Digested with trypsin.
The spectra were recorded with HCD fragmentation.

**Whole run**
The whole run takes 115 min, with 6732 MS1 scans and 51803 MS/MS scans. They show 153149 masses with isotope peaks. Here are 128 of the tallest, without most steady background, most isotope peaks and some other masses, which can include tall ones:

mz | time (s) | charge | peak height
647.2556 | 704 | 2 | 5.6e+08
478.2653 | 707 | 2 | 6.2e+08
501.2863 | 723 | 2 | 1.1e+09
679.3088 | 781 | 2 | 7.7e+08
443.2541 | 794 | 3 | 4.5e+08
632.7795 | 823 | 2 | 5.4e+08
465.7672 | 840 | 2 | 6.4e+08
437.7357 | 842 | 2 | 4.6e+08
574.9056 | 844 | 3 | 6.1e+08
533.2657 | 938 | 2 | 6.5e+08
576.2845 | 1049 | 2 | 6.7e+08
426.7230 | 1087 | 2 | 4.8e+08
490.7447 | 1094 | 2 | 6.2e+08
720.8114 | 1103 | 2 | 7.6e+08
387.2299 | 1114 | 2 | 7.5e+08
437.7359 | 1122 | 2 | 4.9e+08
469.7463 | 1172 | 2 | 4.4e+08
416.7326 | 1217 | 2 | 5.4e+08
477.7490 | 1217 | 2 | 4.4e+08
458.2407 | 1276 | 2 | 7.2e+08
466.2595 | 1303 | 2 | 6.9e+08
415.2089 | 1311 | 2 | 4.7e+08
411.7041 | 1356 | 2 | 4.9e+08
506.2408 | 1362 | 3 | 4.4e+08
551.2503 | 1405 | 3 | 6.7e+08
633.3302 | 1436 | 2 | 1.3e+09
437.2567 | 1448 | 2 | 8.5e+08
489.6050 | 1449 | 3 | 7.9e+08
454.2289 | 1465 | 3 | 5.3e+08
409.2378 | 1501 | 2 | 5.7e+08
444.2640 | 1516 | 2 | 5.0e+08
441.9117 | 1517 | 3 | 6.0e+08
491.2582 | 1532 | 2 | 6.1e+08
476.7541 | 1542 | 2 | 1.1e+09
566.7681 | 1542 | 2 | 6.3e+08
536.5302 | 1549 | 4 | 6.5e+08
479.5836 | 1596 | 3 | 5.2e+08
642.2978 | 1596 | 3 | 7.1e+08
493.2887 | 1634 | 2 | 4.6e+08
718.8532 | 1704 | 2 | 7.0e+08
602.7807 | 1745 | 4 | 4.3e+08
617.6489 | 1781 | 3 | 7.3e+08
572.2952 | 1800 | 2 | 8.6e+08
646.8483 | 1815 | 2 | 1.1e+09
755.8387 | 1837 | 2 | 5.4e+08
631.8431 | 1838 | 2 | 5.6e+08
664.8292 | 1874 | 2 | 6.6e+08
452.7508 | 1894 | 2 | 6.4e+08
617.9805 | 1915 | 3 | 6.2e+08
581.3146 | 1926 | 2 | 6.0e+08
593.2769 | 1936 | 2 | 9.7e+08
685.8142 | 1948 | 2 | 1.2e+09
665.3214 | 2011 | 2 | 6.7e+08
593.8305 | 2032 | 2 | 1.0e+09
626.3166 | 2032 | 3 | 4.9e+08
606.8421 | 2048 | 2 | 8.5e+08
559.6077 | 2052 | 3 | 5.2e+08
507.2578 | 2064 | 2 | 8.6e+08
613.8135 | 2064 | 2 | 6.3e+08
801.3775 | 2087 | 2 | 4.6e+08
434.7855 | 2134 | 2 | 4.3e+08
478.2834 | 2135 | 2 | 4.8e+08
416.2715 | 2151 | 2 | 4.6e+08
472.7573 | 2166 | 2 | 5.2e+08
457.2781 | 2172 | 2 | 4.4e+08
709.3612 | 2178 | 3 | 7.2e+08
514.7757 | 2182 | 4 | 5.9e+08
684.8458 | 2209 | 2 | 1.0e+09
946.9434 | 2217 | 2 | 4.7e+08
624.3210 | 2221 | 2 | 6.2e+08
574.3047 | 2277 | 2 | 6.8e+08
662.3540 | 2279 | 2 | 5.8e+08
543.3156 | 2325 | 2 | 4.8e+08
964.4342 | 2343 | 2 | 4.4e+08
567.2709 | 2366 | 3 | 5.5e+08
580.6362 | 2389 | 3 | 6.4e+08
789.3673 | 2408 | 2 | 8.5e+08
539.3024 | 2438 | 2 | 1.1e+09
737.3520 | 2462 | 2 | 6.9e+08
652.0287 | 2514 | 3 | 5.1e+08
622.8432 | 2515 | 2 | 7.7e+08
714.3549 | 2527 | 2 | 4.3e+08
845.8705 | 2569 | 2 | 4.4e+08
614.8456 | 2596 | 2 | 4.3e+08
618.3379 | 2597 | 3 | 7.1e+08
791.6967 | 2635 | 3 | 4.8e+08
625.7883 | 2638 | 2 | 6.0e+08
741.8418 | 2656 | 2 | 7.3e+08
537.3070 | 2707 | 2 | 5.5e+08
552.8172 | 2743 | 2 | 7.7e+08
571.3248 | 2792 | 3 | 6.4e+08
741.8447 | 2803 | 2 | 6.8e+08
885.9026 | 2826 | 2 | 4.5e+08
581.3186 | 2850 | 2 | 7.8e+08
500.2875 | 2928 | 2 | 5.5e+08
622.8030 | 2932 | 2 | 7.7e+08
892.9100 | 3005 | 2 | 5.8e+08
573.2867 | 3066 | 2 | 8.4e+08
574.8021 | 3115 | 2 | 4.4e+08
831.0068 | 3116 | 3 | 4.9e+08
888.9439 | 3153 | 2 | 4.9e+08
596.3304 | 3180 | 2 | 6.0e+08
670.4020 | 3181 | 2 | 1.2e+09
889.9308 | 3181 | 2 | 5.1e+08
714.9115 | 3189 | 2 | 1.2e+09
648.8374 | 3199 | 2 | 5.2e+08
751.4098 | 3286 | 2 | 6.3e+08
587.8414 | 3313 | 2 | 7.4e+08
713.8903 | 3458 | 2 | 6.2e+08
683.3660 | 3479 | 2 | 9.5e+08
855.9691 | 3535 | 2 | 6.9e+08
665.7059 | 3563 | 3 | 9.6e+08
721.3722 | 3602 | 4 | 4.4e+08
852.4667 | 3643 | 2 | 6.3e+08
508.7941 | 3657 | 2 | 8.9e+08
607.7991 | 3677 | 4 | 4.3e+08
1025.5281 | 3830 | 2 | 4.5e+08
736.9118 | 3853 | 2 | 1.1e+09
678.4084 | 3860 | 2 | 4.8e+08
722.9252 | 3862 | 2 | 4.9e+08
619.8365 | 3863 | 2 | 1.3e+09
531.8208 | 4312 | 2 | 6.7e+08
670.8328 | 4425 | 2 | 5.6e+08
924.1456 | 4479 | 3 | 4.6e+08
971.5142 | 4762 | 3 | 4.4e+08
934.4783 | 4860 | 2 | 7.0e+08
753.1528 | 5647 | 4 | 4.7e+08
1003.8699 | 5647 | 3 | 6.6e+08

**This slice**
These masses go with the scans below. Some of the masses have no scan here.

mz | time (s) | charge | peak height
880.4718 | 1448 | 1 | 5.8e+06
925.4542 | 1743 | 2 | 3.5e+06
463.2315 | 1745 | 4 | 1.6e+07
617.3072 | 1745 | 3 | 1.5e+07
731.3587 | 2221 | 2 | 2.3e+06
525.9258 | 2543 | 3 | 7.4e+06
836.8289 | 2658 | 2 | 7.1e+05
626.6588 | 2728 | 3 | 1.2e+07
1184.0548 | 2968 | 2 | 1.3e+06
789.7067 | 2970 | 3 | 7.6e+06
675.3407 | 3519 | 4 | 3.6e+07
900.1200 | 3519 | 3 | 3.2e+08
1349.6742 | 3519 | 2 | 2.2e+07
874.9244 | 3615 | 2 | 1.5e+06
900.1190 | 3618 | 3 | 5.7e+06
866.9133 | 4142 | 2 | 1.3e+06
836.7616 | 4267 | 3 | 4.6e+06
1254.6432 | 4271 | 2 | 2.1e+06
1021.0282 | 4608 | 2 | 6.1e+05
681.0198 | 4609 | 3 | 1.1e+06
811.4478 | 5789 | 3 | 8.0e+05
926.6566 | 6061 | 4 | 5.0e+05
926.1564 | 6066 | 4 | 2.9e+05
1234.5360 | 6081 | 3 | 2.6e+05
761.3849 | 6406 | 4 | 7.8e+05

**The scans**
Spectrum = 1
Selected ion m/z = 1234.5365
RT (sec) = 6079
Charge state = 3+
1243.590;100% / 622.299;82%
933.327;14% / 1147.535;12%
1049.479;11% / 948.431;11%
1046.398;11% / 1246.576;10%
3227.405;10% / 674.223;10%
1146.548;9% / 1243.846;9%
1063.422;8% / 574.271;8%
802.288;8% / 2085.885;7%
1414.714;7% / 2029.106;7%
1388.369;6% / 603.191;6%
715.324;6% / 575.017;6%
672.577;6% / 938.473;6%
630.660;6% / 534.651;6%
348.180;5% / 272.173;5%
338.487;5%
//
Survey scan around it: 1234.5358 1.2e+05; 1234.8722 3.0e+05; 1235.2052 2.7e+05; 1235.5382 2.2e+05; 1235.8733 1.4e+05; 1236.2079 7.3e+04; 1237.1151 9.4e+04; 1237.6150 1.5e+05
Suggested sequence: DAGDDEAQMIDETFC[Carbamidomethyl]NALEYGLPPTGGWGMGIDR
Reliability: probable
Peak annotations: 1243.59 (y12), 622.30 (y12++), 933.33 (b9), 1147.54 (y21-NH3++), 1049.48 (y10), 948.43 (y9), 1046.40 (b10), 674.22 (b7), 1146.55 (y11), 574.27 (y5-NH3), 802.29 (b8), 603.19 (b6)

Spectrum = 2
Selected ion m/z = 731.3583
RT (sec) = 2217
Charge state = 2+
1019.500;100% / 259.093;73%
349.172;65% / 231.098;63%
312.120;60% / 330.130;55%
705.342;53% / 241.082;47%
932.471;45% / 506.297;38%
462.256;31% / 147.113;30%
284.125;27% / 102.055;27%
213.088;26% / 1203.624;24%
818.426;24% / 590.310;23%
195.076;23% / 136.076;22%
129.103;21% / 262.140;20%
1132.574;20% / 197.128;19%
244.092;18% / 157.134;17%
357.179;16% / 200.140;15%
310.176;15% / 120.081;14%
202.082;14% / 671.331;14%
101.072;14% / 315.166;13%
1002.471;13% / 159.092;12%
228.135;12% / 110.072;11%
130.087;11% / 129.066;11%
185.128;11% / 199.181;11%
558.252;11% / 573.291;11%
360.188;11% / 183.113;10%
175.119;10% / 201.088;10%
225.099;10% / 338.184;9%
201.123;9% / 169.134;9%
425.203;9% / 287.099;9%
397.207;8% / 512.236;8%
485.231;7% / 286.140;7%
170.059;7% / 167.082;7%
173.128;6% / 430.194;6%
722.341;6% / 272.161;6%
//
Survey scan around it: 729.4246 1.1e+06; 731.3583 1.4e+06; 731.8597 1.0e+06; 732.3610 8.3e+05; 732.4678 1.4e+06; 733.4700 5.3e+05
Suggested sequence: EEALSNIDQISDK
Reliability: confident
Peak annotations: 1019.50 (y9), 259.09 (b2), 349.17 (y3), 231.10 (a2), 312.12 (b3-H2O), 330.13 (b3), 705.34 (y6), 241.08 (b2-H2O), 932.47 (y8), 462.26 (y4), 147.11 (y1), 102.06 (a1), 1203.62 (y11), 818.43 (y7), 590.31 (y5), 129.10 (y1-H2O), 262.14 (y2), 244.09 (internal-DQ), 157.13 (internal-AL-CO), 357.18 (internal-IDQ), 200.14 (internal-NI-CO), 202.08 (internal-SN), 101.07 (imm(Q)), 315.17 (internal-LSN), 1002.47 (y9-NH3), 228.14 (internal-NI), 130.09 (y1-NH3), 185.13 (internal-AL), 573.29 (y5-NH3), 183.11 (internal-LS-H2O), 201.09 (internal-EA), 201.12 (internal-LS), 425.20 (b4-H2O), 512.24 (b5-H2O), 173.13 (internal-LS-CO), 430.19 (internal-SNID), 272.16 (internal-ALS)

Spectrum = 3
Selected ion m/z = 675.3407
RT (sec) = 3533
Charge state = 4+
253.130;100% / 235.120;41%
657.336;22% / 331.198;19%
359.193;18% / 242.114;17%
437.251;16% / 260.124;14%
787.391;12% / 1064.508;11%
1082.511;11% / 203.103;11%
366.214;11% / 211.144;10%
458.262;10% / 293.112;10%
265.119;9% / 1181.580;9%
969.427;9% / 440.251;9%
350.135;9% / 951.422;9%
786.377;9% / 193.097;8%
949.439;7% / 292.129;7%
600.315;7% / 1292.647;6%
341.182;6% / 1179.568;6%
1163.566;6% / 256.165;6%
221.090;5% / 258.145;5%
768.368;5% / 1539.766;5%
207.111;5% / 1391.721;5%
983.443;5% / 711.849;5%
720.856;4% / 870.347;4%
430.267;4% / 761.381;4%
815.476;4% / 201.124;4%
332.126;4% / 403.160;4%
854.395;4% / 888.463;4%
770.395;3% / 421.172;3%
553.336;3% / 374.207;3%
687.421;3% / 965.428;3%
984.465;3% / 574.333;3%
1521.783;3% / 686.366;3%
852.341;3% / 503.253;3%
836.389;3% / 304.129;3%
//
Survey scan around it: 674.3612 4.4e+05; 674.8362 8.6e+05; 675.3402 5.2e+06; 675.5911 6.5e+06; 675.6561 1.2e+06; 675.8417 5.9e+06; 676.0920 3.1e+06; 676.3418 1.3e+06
Suggested sequence: TTGVVLDSGDGVTHTVPIYEGYALPH
Reliability: confident
Peak annotations: 253.13 (y2), 235.12 (y2-H2O), 657.34 (y6), 331.20 (a4), 359.19 (b4), 242.11 (b3-H2O), 437.25 (y4), 260.12 (b3), 1064.51 (y20++), 203.10 (b2), 366.21 (y3), 211.14 (internal-PI), 458.26 (b5), 293.11 (internal-YE), 265.12 (internal-YE-CO), 440.25 (b5-H2O), 350.14 (internal-YEG), 786.38 (y7), 193.10 (internal-GY-CO), 949.44 (y8), 292.13 (internal-GYA), 600.32 (y5), 341.18 (b4-H2O), 256.17 (internal-GVV), 221.09 (internal-GY), 258.15 (internal-TGV), 768.37 (y7-H2O), 1539.77 (b16), 711.85 (b15-H2O++), 720.86 (b15++), 430.27 (a5), 761.38 (b16-H2O++), 201.12 (internal-VT), 332.13 (internal-YEG-H2O), 421.17 (internal-EGYA), 553.34 (b6-H2O), 374.21 (internal-PIY), 984.47 (b11-H2O), 686.37 (b7), 503.25 (internal-PIYE)

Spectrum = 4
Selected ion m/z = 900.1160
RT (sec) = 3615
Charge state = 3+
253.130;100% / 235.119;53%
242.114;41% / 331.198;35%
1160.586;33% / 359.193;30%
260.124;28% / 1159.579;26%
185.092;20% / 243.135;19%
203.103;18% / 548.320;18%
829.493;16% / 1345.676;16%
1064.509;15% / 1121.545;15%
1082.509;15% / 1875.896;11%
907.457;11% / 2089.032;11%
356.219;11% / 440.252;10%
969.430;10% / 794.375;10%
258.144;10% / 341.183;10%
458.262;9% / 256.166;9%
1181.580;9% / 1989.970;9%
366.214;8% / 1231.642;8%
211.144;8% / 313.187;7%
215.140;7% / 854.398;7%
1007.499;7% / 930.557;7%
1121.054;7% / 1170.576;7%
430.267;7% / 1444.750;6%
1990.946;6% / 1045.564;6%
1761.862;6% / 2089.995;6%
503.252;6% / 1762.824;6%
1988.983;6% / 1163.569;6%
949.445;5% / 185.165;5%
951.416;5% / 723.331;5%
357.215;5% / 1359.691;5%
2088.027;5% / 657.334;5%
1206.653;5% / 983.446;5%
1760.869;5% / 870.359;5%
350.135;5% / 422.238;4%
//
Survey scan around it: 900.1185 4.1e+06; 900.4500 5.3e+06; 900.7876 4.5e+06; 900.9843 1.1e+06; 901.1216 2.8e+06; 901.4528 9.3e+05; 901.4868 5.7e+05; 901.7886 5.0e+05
The same neutral mass as scan 3, in a different charge state. Shared peaks include that scan's b3, b4, b5, y2, y3, y6, y8 and y20++.
Suggested sequence: TTGVVLDSGDGVTHTVPIYEGYALPH
Reliability: probable
Peak annotations: 253.13 (y2), 235.12 (y2-H2O), 242.11 (b3-H2O), 331.20 (a4), 1160.59 (y10 iso1), 359.19 (b4), 260.12 (b3), 1159.58 (y10), 185.09 (b2-H2O), 203.10 (b2), 1064.51 (y20++), 440.25 (b5-H2O), 258.14 (internal-TGV), 341.18 (b4-H2O), 458.26 (b5), 256.17 (internal-GVV), 366.21 (y3), 211.14 (internal-PI), 1121.05 (y21++), 1170.58 (y22++), 430.27 (a5), 503.25 (internal-PIYE), 949.45 (y8), 723.33 (internal-PIYEGY), 357.22 (internal-TGVV), 1359.69 (y12), 657.33 (y6), 350.14 (internal-YEG)

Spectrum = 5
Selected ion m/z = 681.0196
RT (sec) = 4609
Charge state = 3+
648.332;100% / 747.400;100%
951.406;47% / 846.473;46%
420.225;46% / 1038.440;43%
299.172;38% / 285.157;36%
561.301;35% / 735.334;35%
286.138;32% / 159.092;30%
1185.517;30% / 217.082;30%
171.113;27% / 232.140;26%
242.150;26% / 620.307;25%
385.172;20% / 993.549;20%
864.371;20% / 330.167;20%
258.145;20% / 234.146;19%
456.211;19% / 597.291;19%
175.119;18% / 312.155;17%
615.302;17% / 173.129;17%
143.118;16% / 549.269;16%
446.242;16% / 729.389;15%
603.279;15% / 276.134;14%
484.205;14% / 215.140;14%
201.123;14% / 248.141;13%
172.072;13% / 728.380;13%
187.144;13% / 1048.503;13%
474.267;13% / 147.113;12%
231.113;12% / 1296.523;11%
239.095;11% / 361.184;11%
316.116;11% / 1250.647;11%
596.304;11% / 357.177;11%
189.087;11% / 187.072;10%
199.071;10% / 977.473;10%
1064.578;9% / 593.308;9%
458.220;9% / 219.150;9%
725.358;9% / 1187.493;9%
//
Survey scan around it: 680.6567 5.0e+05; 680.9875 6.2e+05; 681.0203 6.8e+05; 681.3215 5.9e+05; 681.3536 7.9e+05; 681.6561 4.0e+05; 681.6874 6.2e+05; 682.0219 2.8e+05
Suggested sequence: AVQFFPTGEAFVVSSIEGR
Reliability: confident
Peak annotations: 648.33 (y6), 747.40 (y7), 846.47 (y8), 299.17 (b3), 561.30 (y5), 171.11 (b2), 232.14 (y2), 385.17 (internal-PTGE), 993.55 (y9), 330.17 (internal-SIE), 456.21 (internal-PTGEA), 175.12 (y1), 312.16 (internal-SIE-H2O), 143.12 (a2), 446.24 (b4), 729.39 (y7-H2O), 603.28 (internal-PTGEAF), 1048.50 (b10), 474.27 (y4), 361.18 (y3), 1250.65 (y12), 977.47 (b9), 1064.58 (y10), 593.31 (b5)

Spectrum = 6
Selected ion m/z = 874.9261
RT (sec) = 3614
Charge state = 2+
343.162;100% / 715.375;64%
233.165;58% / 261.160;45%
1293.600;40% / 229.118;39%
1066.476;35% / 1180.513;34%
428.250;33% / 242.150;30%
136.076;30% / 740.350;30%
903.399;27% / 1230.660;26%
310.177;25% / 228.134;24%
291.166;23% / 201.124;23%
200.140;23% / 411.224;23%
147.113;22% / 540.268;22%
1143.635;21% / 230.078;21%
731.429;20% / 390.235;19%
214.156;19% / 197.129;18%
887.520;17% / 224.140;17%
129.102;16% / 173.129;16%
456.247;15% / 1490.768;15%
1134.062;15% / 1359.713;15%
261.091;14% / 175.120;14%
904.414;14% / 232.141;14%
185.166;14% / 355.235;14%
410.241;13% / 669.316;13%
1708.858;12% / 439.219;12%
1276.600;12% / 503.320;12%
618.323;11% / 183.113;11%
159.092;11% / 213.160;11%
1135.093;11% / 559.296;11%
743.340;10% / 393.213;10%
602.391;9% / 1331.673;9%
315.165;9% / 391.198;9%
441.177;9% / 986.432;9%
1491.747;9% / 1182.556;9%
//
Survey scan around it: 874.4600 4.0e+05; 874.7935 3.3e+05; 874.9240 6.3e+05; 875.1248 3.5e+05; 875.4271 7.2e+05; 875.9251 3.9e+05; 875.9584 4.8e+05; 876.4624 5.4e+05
Suggested sequence: LDNILNYYAETEYK
Reliability: confident
Peak annotations: 343.16 (b3), 1293.60 (y10), 229.12 (b2), 1066.48 (y8), 1180.51 (y9), 428.25 (a4), 136.08 (imm(Y)), 740.35 (y6), 310.18 (y2), 201.12 (a2), 147.11 (y1), 540.27 (y4), 129.10 (y1-H2O), 456.25 (b4), 669.32 (y5), 439.22 (y3), 315.17 (a3), 391.20 (internal-LNY), 441.18 (internal-NYY)

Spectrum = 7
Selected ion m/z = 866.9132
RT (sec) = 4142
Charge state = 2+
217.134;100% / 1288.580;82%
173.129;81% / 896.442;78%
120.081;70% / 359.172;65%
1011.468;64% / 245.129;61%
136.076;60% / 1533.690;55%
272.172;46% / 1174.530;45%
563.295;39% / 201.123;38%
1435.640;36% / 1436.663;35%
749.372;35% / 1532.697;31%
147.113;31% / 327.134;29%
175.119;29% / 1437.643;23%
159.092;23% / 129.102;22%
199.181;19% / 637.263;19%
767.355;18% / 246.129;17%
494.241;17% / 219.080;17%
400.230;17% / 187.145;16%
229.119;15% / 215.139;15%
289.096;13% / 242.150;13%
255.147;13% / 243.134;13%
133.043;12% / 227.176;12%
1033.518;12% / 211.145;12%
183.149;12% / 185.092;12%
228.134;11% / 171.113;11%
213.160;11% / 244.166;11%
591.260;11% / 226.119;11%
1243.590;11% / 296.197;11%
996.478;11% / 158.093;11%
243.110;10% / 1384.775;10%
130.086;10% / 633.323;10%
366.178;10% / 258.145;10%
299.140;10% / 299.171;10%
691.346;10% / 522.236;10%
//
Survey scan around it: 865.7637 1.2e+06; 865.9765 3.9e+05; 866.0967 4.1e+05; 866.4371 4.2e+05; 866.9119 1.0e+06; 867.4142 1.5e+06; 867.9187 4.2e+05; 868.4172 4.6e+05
Suggested sequence: TVPFNYDFWYQPR
Reliability: confident
Peak annotations: 217.13 (internal-PF-CO), 1288.58 (y9), 173.13 (a2), 896.44 (y6), 120.08 (imm(F)), 359.17 (internal-PFN), 1011.47 (y7), 245.13 (internal-PF), 136.08 (imm(Y)), 1533.69 (y11 iso1), 272.17 (y2), 1174.53 (y8), 563.30 (y4), 201.12 (b2), 1435.64 (y10), 749.37 (y5), 1532.70 (y11), 175.12 (y1), 159.09 (imm(W)), 637.26 (internal-PFNYD), 400.23 (y3), 255.15 (y2-NH3), 226.12 (internal-QP), 158.09 (y1-NH3), 522.24 (internal-PFNY)

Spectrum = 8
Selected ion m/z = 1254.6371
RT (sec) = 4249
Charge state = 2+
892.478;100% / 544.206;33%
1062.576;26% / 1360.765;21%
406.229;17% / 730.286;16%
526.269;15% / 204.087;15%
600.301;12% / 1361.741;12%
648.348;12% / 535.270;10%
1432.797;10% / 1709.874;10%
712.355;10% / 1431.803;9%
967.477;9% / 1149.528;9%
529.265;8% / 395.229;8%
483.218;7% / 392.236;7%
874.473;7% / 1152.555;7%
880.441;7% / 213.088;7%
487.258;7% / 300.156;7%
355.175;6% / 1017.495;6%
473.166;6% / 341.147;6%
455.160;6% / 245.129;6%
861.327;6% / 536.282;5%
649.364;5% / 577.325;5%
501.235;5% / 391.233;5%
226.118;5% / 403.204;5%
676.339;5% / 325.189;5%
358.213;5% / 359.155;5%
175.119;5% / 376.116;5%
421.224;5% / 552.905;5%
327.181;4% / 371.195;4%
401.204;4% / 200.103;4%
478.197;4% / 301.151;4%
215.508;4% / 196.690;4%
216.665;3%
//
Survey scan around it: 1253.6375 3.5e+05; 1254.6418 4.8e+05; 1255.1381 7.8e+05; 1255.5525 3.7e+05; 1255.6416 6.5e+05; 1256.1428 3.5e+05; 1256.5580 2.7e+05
Suggested sequence: AVETQAAQDYAGQLGIPFLETSAK
Reliability: confident
Peak annotations: 892.48 (y8), 1062.58 (y10), 1360.77 (y13), 406.23 (y4), 600.30 (b6), 648.35 (y6), 535.27 (y5), 1432.80 (y14 iso1), 1709.87 (y16), 1431.80 (y14), 529.27 (b5), 874.47 (y8-H2O), 487.26 (internal-PFLE), 300.16 (b3), 341.15 (internal-ETQ-H2O), 245.13 (internal-PF), 358.21 (internal-IPF), 359.16 (internal-ETQ), 401.20 (b4), 200.10 (internal-QA), 478.20 (internal-AQDY), 301.15 (internal-TQA)

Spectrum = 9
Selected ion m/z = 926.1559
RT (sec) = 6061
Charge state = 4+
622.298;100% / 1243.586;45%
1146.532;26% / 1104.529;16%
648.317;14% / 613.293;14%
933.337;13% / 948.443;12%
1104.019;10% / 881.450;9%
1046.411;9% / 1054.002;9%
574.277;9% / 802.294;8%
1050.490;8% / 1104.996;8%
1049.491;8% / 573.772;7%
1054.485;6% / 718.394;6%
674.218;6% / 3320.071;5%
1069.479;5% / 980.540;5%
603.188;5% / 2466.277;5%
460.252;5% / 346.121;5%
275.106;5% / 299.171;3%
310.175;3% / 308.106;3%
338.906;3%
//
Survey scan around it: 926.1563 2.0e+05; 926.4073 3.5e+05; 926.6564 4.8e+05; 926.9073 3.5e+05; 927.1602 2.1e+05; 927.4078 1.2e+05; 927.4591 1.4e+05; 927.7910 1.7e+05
Same neutral mass as scan 1, in a different charge state and at about the same time. Shared peaks include that scan's b8, b9, b10, y9, y10, y11, y12 and y12++.
Suggested sequence: DAGDDEAQMIDETFC[Carbamidomethyl]NALEYGLPPTGGWGMGIDR
Reliability: probable
Peak annotations: 622.30 (y12++), 1243.59 (y12), 1146.53 (y11), 648.32 (y6), 613.29 (y12-H2O++), 933.34 (b9), 948.44 (y9), 1046.41 (b10), 574.28 (y11++ iso1), 802.29 (b8), 1050.49 (y10 iso1), 1049.49 (y10), 573.77 (y11++), 674.22 (b7), 603.19 (b6), 460.25 (y4), 346.12 (internal-C[Carbamidomethyl]NA), 299.17 (internal-NAL), 308.11 (internal-FC[Carbamidomethyl])

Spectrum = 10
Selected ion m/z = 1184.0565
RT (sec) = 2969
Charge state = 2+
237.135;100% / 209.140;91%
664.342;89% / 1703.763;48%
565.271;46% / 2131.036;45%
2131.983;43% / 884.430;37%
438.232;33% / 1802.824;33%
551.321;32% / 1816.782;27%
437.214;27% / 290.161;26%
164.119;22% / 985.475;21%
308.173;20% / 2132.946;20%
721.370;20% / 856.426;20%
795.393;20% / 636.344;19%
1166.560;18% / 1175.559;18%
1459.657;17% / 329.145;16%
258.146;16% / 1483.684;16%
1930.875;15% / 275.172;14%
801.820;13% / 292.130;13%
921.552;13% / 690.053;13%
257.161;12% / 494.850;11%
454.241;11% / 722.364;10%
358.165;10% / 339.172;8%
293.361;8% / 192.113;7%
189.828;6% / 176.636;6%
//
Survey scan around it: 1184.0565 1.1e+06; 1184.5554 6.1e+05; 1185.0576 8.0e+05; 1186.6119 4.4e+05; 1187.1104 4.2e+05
Suggested sequence: HVAEQVGYTTDEELEDLYQK
Reliability: confident
Peak annotations: 237.14 (b2), 209.14 (a2), 664.34 (b6), 1703.76 (y14), 565.27 (b5), 884.43 (b8), 438.23 (y3), 1802.82 (y15), 551.32 (y4), 1816.78 (b16), 437.21 (b4), 290.16 (b3-H2O), 985.48 (b9), 308.17 (b3), 721.37 (b7), 795.39 (y6), 636.34 (a6), 1166.56 (y9), 1175.56 (precursor-NH3++), 1459.66 (b13), 329.15 (internal-AEQ), 258.15 (y2-NH3), 1483.68 (y12), 1930.88 (y16), 275.17 (y2), 292.13 (internal-YQ), 257.16 (y2-H2O)

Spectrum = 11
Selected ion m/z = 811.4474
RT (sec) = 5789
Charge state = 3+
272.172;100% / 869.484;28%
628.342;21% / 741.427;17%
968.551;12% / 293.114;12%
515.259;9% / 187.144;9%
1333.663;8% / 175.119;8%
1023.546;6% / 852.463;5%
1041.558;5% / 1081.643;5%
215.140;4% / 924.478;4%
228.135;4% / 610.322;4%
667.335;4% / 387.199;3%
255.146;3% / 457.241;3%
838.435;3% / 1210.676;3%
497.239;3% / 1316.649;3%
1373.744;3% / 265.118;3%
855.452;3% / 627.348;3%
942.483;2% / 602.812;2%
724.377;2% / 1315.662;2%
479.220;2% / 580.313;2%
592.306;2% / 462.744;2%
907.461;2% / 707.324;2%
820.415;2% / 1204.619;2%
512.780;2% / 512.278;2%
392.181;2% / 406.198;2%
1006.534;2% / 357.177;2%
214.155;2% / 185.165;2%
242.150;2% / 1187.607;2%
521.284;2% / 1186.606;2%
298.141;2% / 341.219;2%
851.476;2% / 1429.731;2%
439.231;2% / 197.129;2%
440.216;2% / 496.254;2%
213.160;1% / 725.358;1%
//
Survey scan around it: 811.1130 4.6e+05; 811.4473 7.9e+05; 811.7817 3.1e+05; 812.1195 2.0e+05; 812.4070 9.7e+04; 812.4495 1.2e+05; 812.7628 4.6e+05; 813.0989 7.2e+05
Suggested sequence: LAGGR[Deamidated]IPEEGLLEVQVEVNGVPR
Reliability: unlikely
Peak annotations: 272.17 (y2), 869.48 (y8), 175.12 (y1), 852.46 (y8-NH3), 924.48 (b9), 228.14 (internal-VQ), 255.15 (y2-NH3), 462.74 (b9++), 907.46 (b9-NH3), 357.18 (internal-EVQ), 214.16 (a3), 242.15 (b3), 851.48 (y8-H2O), 439.23 (b5-NH3), 197.13 (internal-VP)

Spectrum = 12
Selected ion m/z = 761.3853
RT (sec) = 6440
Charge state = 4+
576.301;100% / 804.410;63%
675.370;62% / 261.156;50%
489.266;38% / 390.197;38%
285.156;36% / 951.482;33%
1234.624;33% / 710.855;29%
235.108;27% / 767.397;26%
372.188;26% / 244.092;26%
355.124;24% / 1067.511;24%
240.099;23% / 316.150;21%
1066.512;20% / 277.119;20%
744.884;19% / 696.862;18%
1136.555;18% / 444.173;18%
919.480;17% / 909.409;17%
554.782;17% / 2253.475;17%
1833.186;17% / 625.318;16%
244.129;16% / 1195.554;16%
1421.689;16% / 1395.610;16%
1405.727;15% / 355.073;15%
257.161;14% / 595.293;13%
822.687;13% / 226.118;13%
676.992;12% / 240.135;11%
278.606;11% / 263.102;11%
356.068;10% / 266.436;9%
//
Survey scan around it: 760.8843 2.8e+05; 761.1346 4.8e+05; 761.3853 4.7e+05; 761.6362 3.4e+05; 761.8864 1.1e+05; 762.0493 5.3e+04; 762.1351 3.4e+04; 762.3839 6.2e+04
Suggested sequence: no peptide assigned
A peptide near this m/z would explain some peaks: GNILNQHTLENWLLAEQDFEVSVENK, 4+, precursor 760.88. Ions: 261.16 (y2), 285.16 (b3), 390.20 (y3), 489.27 (y4), 576.30 (y5), 675.37 (y6), 804.41 (y7), 951.48 (y8), 1066.51 (y9), 1234.62 (b11)

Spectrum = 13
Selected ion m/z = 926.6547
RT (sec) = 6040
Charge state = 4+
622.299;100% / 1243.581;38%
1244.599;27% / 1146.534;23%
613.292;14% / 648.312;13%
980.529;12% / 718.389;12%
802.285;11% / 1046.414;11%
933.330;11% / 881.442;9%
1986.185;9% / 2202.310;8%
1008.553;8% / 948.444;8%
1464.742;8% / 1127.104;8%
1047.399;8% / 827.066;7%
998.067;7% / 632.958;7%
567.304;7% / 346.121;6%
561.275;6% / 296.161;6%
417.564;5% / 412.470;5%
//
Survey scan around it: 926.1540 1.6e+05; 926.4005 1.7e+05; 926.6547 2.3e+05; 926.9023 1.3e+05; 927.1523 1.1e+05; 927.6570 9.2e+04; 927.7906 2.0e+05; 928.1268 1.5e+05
Suggested sequence: DAGDDEAQMIDETFC[Carbamidomethyl]NALEYGLPPTGGWGMGIDR at M+2
Reliability: possible
Peak annotations: 622.30 (y12++), 1243.58 (y12), 1146.53 (y11), 613.29 (y12-H2O++), 648.31 (y6), 802.29 (b8), 1046.41 (b10), 933.33 (b9), 948.44 (y9), 346.12 (internal-C[Carbamidomethyl]NA), 296.16 (internal-PPT)

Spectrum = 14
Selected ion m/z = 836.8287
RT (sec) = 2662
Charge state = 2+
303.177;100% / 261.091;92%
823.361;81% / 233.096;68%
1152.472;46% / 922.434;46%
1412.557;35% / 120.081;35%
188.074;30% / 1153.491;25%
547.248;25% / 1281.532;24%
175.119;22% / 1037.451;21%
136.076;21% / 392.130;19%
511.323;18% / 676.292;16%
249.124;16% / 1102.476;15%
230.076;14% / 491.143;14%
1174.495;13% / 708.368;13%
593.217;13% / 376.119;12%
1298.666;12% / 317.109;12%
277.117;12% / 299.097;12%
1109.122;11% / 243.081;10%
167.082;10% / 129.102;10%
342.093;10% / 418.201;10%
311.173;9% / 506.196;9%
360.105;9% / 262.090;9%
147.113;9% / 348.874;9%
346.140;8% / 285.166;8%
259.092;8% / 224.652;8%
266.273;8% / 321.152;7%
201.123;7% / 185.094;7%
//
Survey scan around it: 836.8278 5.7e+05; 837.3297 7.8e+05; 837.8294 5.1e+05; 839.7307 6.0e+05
Suggested sequence: MEMEDDVFEEDQR
Reliability: confident
Peak annotations: 303.18 (y2), 261.09 (b2), 823.36 (y6), 233.10 (a2), 1152.47 (y9), 922.43 (y7), 1412.56 (y11), 120.08 (imm(F)), 547.25 (y4), 1281.53 (y10), 175.12 (y1), 1037.45 (y8), 392.13 (b3), 676.29 (y5), 249.12 (internal-FE-CO), 491.14 (internal-MEDD), 376.12 (internal-MED), 277.12 (internal-FE), 243.08 (b2-H2O), 342.09 (internal-EDD-H2O), 418.20 (y3), 360.11 (internal-EDD), 285.17 (y2-H2O), 259.09 (internal-EE)

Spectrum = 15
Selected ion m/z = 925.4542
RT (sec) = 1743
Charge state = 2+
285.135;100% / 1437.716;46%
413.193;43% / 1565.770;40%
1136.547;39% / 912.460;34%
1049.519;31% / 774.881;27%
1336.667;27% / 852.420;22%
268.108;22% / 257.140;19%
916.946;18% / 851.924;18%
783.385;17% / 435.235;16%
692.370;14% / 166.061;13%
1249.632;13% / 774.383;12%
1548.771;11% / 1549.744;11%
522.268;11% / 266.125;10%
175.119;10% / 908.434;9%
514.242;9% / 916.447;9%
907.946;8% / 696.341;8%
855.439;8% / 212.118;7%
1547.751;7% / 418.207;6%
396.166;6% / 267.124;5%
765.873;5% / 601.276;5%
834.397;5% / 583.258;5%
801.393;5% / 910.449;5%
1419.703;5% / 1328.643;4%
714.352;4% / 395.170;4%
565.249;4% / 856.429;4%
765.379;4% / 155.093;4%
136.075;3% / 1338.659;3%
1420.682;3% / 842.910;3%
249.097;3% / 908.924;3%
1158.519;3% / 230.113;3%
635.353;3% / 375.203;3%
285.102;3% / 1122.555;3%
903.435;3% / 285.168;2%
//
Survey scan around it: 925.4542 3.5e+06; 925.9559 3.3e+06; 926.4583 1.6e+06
Suggested sequence: FHQTSLSHGYGLSPYR
Reliability: confident
Peak annotations: 285.14 (b2), 1437.72 (y13), 413.19 (b3), 1565.77 (y14), 1136.55 (y10), 912.46 (y8), 1049.52 (y9), 774.88 (y14-NH3++), 1336.67 (y12), 852.42 (y15++ iso1), 257.14 (a2), 916.95 (precursor-NH3++), 851.92 (y15++), 783.39 (y14++), 435.24 (y3), 692.37 (y6), 1249.63 (y11), 774.38 (y14-H2O++), 522.27 (y4), 266.13 (internal-HQ), 175.12 (y1), 514.24 (b4), 916.45 (precursor-H2O++), 696.34 (b6-H2O), 855.44 (y7), 1547.75 (y14-H2O), 418.21 (y3-NH3), 396.17 (b3-NH3), 267.12 (b2-H2O), 601.28 (b5), 583.26 (b5-H2O), 801.39 (b7), 1419.70 (y13-H2O), 1328.64 (b12), 714.35 (b6), 136.08 (imm(Y)), 1420.68 (y13-NH3), 842.91 (y15-H2O++), 1158.52 (b10), 230.11 (internal-QT), 635.35 (y5)

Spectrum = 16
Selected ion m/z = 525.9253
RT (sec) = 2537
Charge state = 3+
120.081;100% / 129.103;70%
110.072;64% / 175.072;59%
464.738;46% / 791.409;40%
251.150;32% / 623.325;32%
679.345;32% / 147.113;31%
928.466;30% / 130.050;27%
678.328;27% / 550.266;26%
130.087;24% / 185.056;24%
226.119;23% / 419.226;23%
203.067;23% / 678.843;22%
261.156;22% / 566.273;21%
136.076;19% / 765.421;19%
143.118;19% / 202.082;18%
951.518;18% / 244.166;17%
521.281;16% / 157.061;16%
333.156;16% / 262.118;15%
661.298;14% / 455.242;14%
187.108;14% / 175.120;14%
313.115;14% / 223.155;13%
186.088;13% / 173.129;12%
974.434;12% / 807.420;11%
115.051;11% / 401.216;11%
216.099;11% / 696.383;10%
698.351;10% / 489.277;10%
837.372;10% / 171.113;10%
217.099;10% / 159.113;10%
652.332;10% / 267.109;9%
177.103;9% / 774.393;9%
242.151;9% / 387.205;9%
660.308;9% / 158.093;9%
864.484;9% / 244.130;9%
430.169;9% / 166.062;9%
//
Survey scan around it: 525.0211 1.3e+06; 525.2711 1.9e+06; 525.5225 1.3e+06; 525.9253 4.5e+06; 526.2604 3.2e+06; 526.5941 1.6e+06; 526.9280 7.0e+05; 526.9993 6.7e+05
Suggested sequence: DSQGFIHLQMGTNK
Reliability: confident
Peak annotations: 120.08 (imm(F)), 129.10 (y1-H2O), 110.07 (imm(H)), 175.07 (a2), 464.74 (y8++), 791.41 (y7), 251.15 (internal-IH), 623.33 (y11++), 679.35 (y12-NH3++ iso1), 147.11 (y1), 928.47 (y8), 678.33 (y6), 550.27 (y5), 130.09 (y1-NH3), 185.06 (b2-H2O), 419.23 (y4), 203.07 (b2), 678.84 (y12-NH3++), 261.16 (y2), 521.28 (y9++), 333.16 (internal-QGF), 661.30 (y6-NH3), 455.24 (internal-GFIH), 313.12 (b3-H2O), 223.16 (internal-IH-CO), 186.09 (internal-QG), 401.22 (y4-H2O), 216.10 (internal-SQ), 242.15 (internal-LQ), 387.21 (y7-H2O++), 660.31 (y6-H2O), 158.09 (internal-QG-CO), 244.13 (y2-NH3)

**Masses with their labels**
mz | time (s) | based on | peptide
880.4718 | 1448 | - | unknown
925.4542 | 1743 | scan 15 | FHQTSLSHGYGLSPYR
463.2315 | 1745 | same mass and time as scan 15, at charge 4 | FHQTSLSHGYGLSPYR
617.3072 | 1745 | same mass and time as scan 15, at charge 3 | FHQTSLSHGYGLSPYR
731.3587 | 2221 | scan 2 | EEALSNIDQISDK
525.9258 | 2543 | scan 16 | DSQGFIHLQMGTNK
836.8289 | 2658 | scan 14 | MEMEDDVFEEDQR
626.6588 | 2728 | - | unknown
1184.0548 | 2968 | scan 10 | HVAEQVGYTTDEELEDLYQK
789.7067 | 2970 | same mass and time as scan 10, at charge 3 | HVAEQVGYTTDEELEDLYQK
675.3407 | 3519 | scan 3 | TTGVVLDSGDGVTHTVPIYEGYALPH
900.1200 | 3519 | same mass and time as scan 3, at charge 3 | TTGVVLDSGDGVTHTVPIYEGYALPH
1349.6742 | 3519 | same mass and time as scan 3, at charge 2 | TTGVVLDSGDGVTHTVPIYEGYALPH
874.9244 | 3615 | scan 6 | LDNILNYYAETEYK
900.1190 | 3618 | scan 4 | TTGVVLDSGDGVTHTVPIYEGYALPH
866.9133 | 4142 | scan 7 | TVPFNYDFWYQPR
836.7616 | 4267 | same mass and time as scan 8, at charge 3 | AVETQAAQDYAGQLGIPFLETSAK
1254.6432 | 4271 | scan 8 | AVETQAAQDYAGQLGIPFLETSAK
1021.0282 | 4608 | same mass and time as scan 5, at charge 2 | AVQFFPTGEAFVVSSIEGR
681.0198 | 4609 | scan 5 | AVQFFPTGEAFVVSSIEGR
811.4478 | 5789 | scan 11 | LAGGR[Deamidated]IPEEGLLEVQVEVNGVPR (only a guess)
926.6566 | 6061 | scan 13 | DAGDDEAQMIDETFC[Carbamidomethyl]NALEYGLPPTGGWGMGIDR at M+2 (uncertain)
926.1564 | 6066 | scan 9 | DAGDDEAQMIDETFC[Carbamidomethyl]NALEYGLPPTGGWGMGIDR
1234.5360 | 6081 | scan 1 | DAGDDEAQMIDETFC[Carbamidomethyl]NALEYGLPPTGGWGMGIDR
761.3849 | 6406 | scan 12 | unknown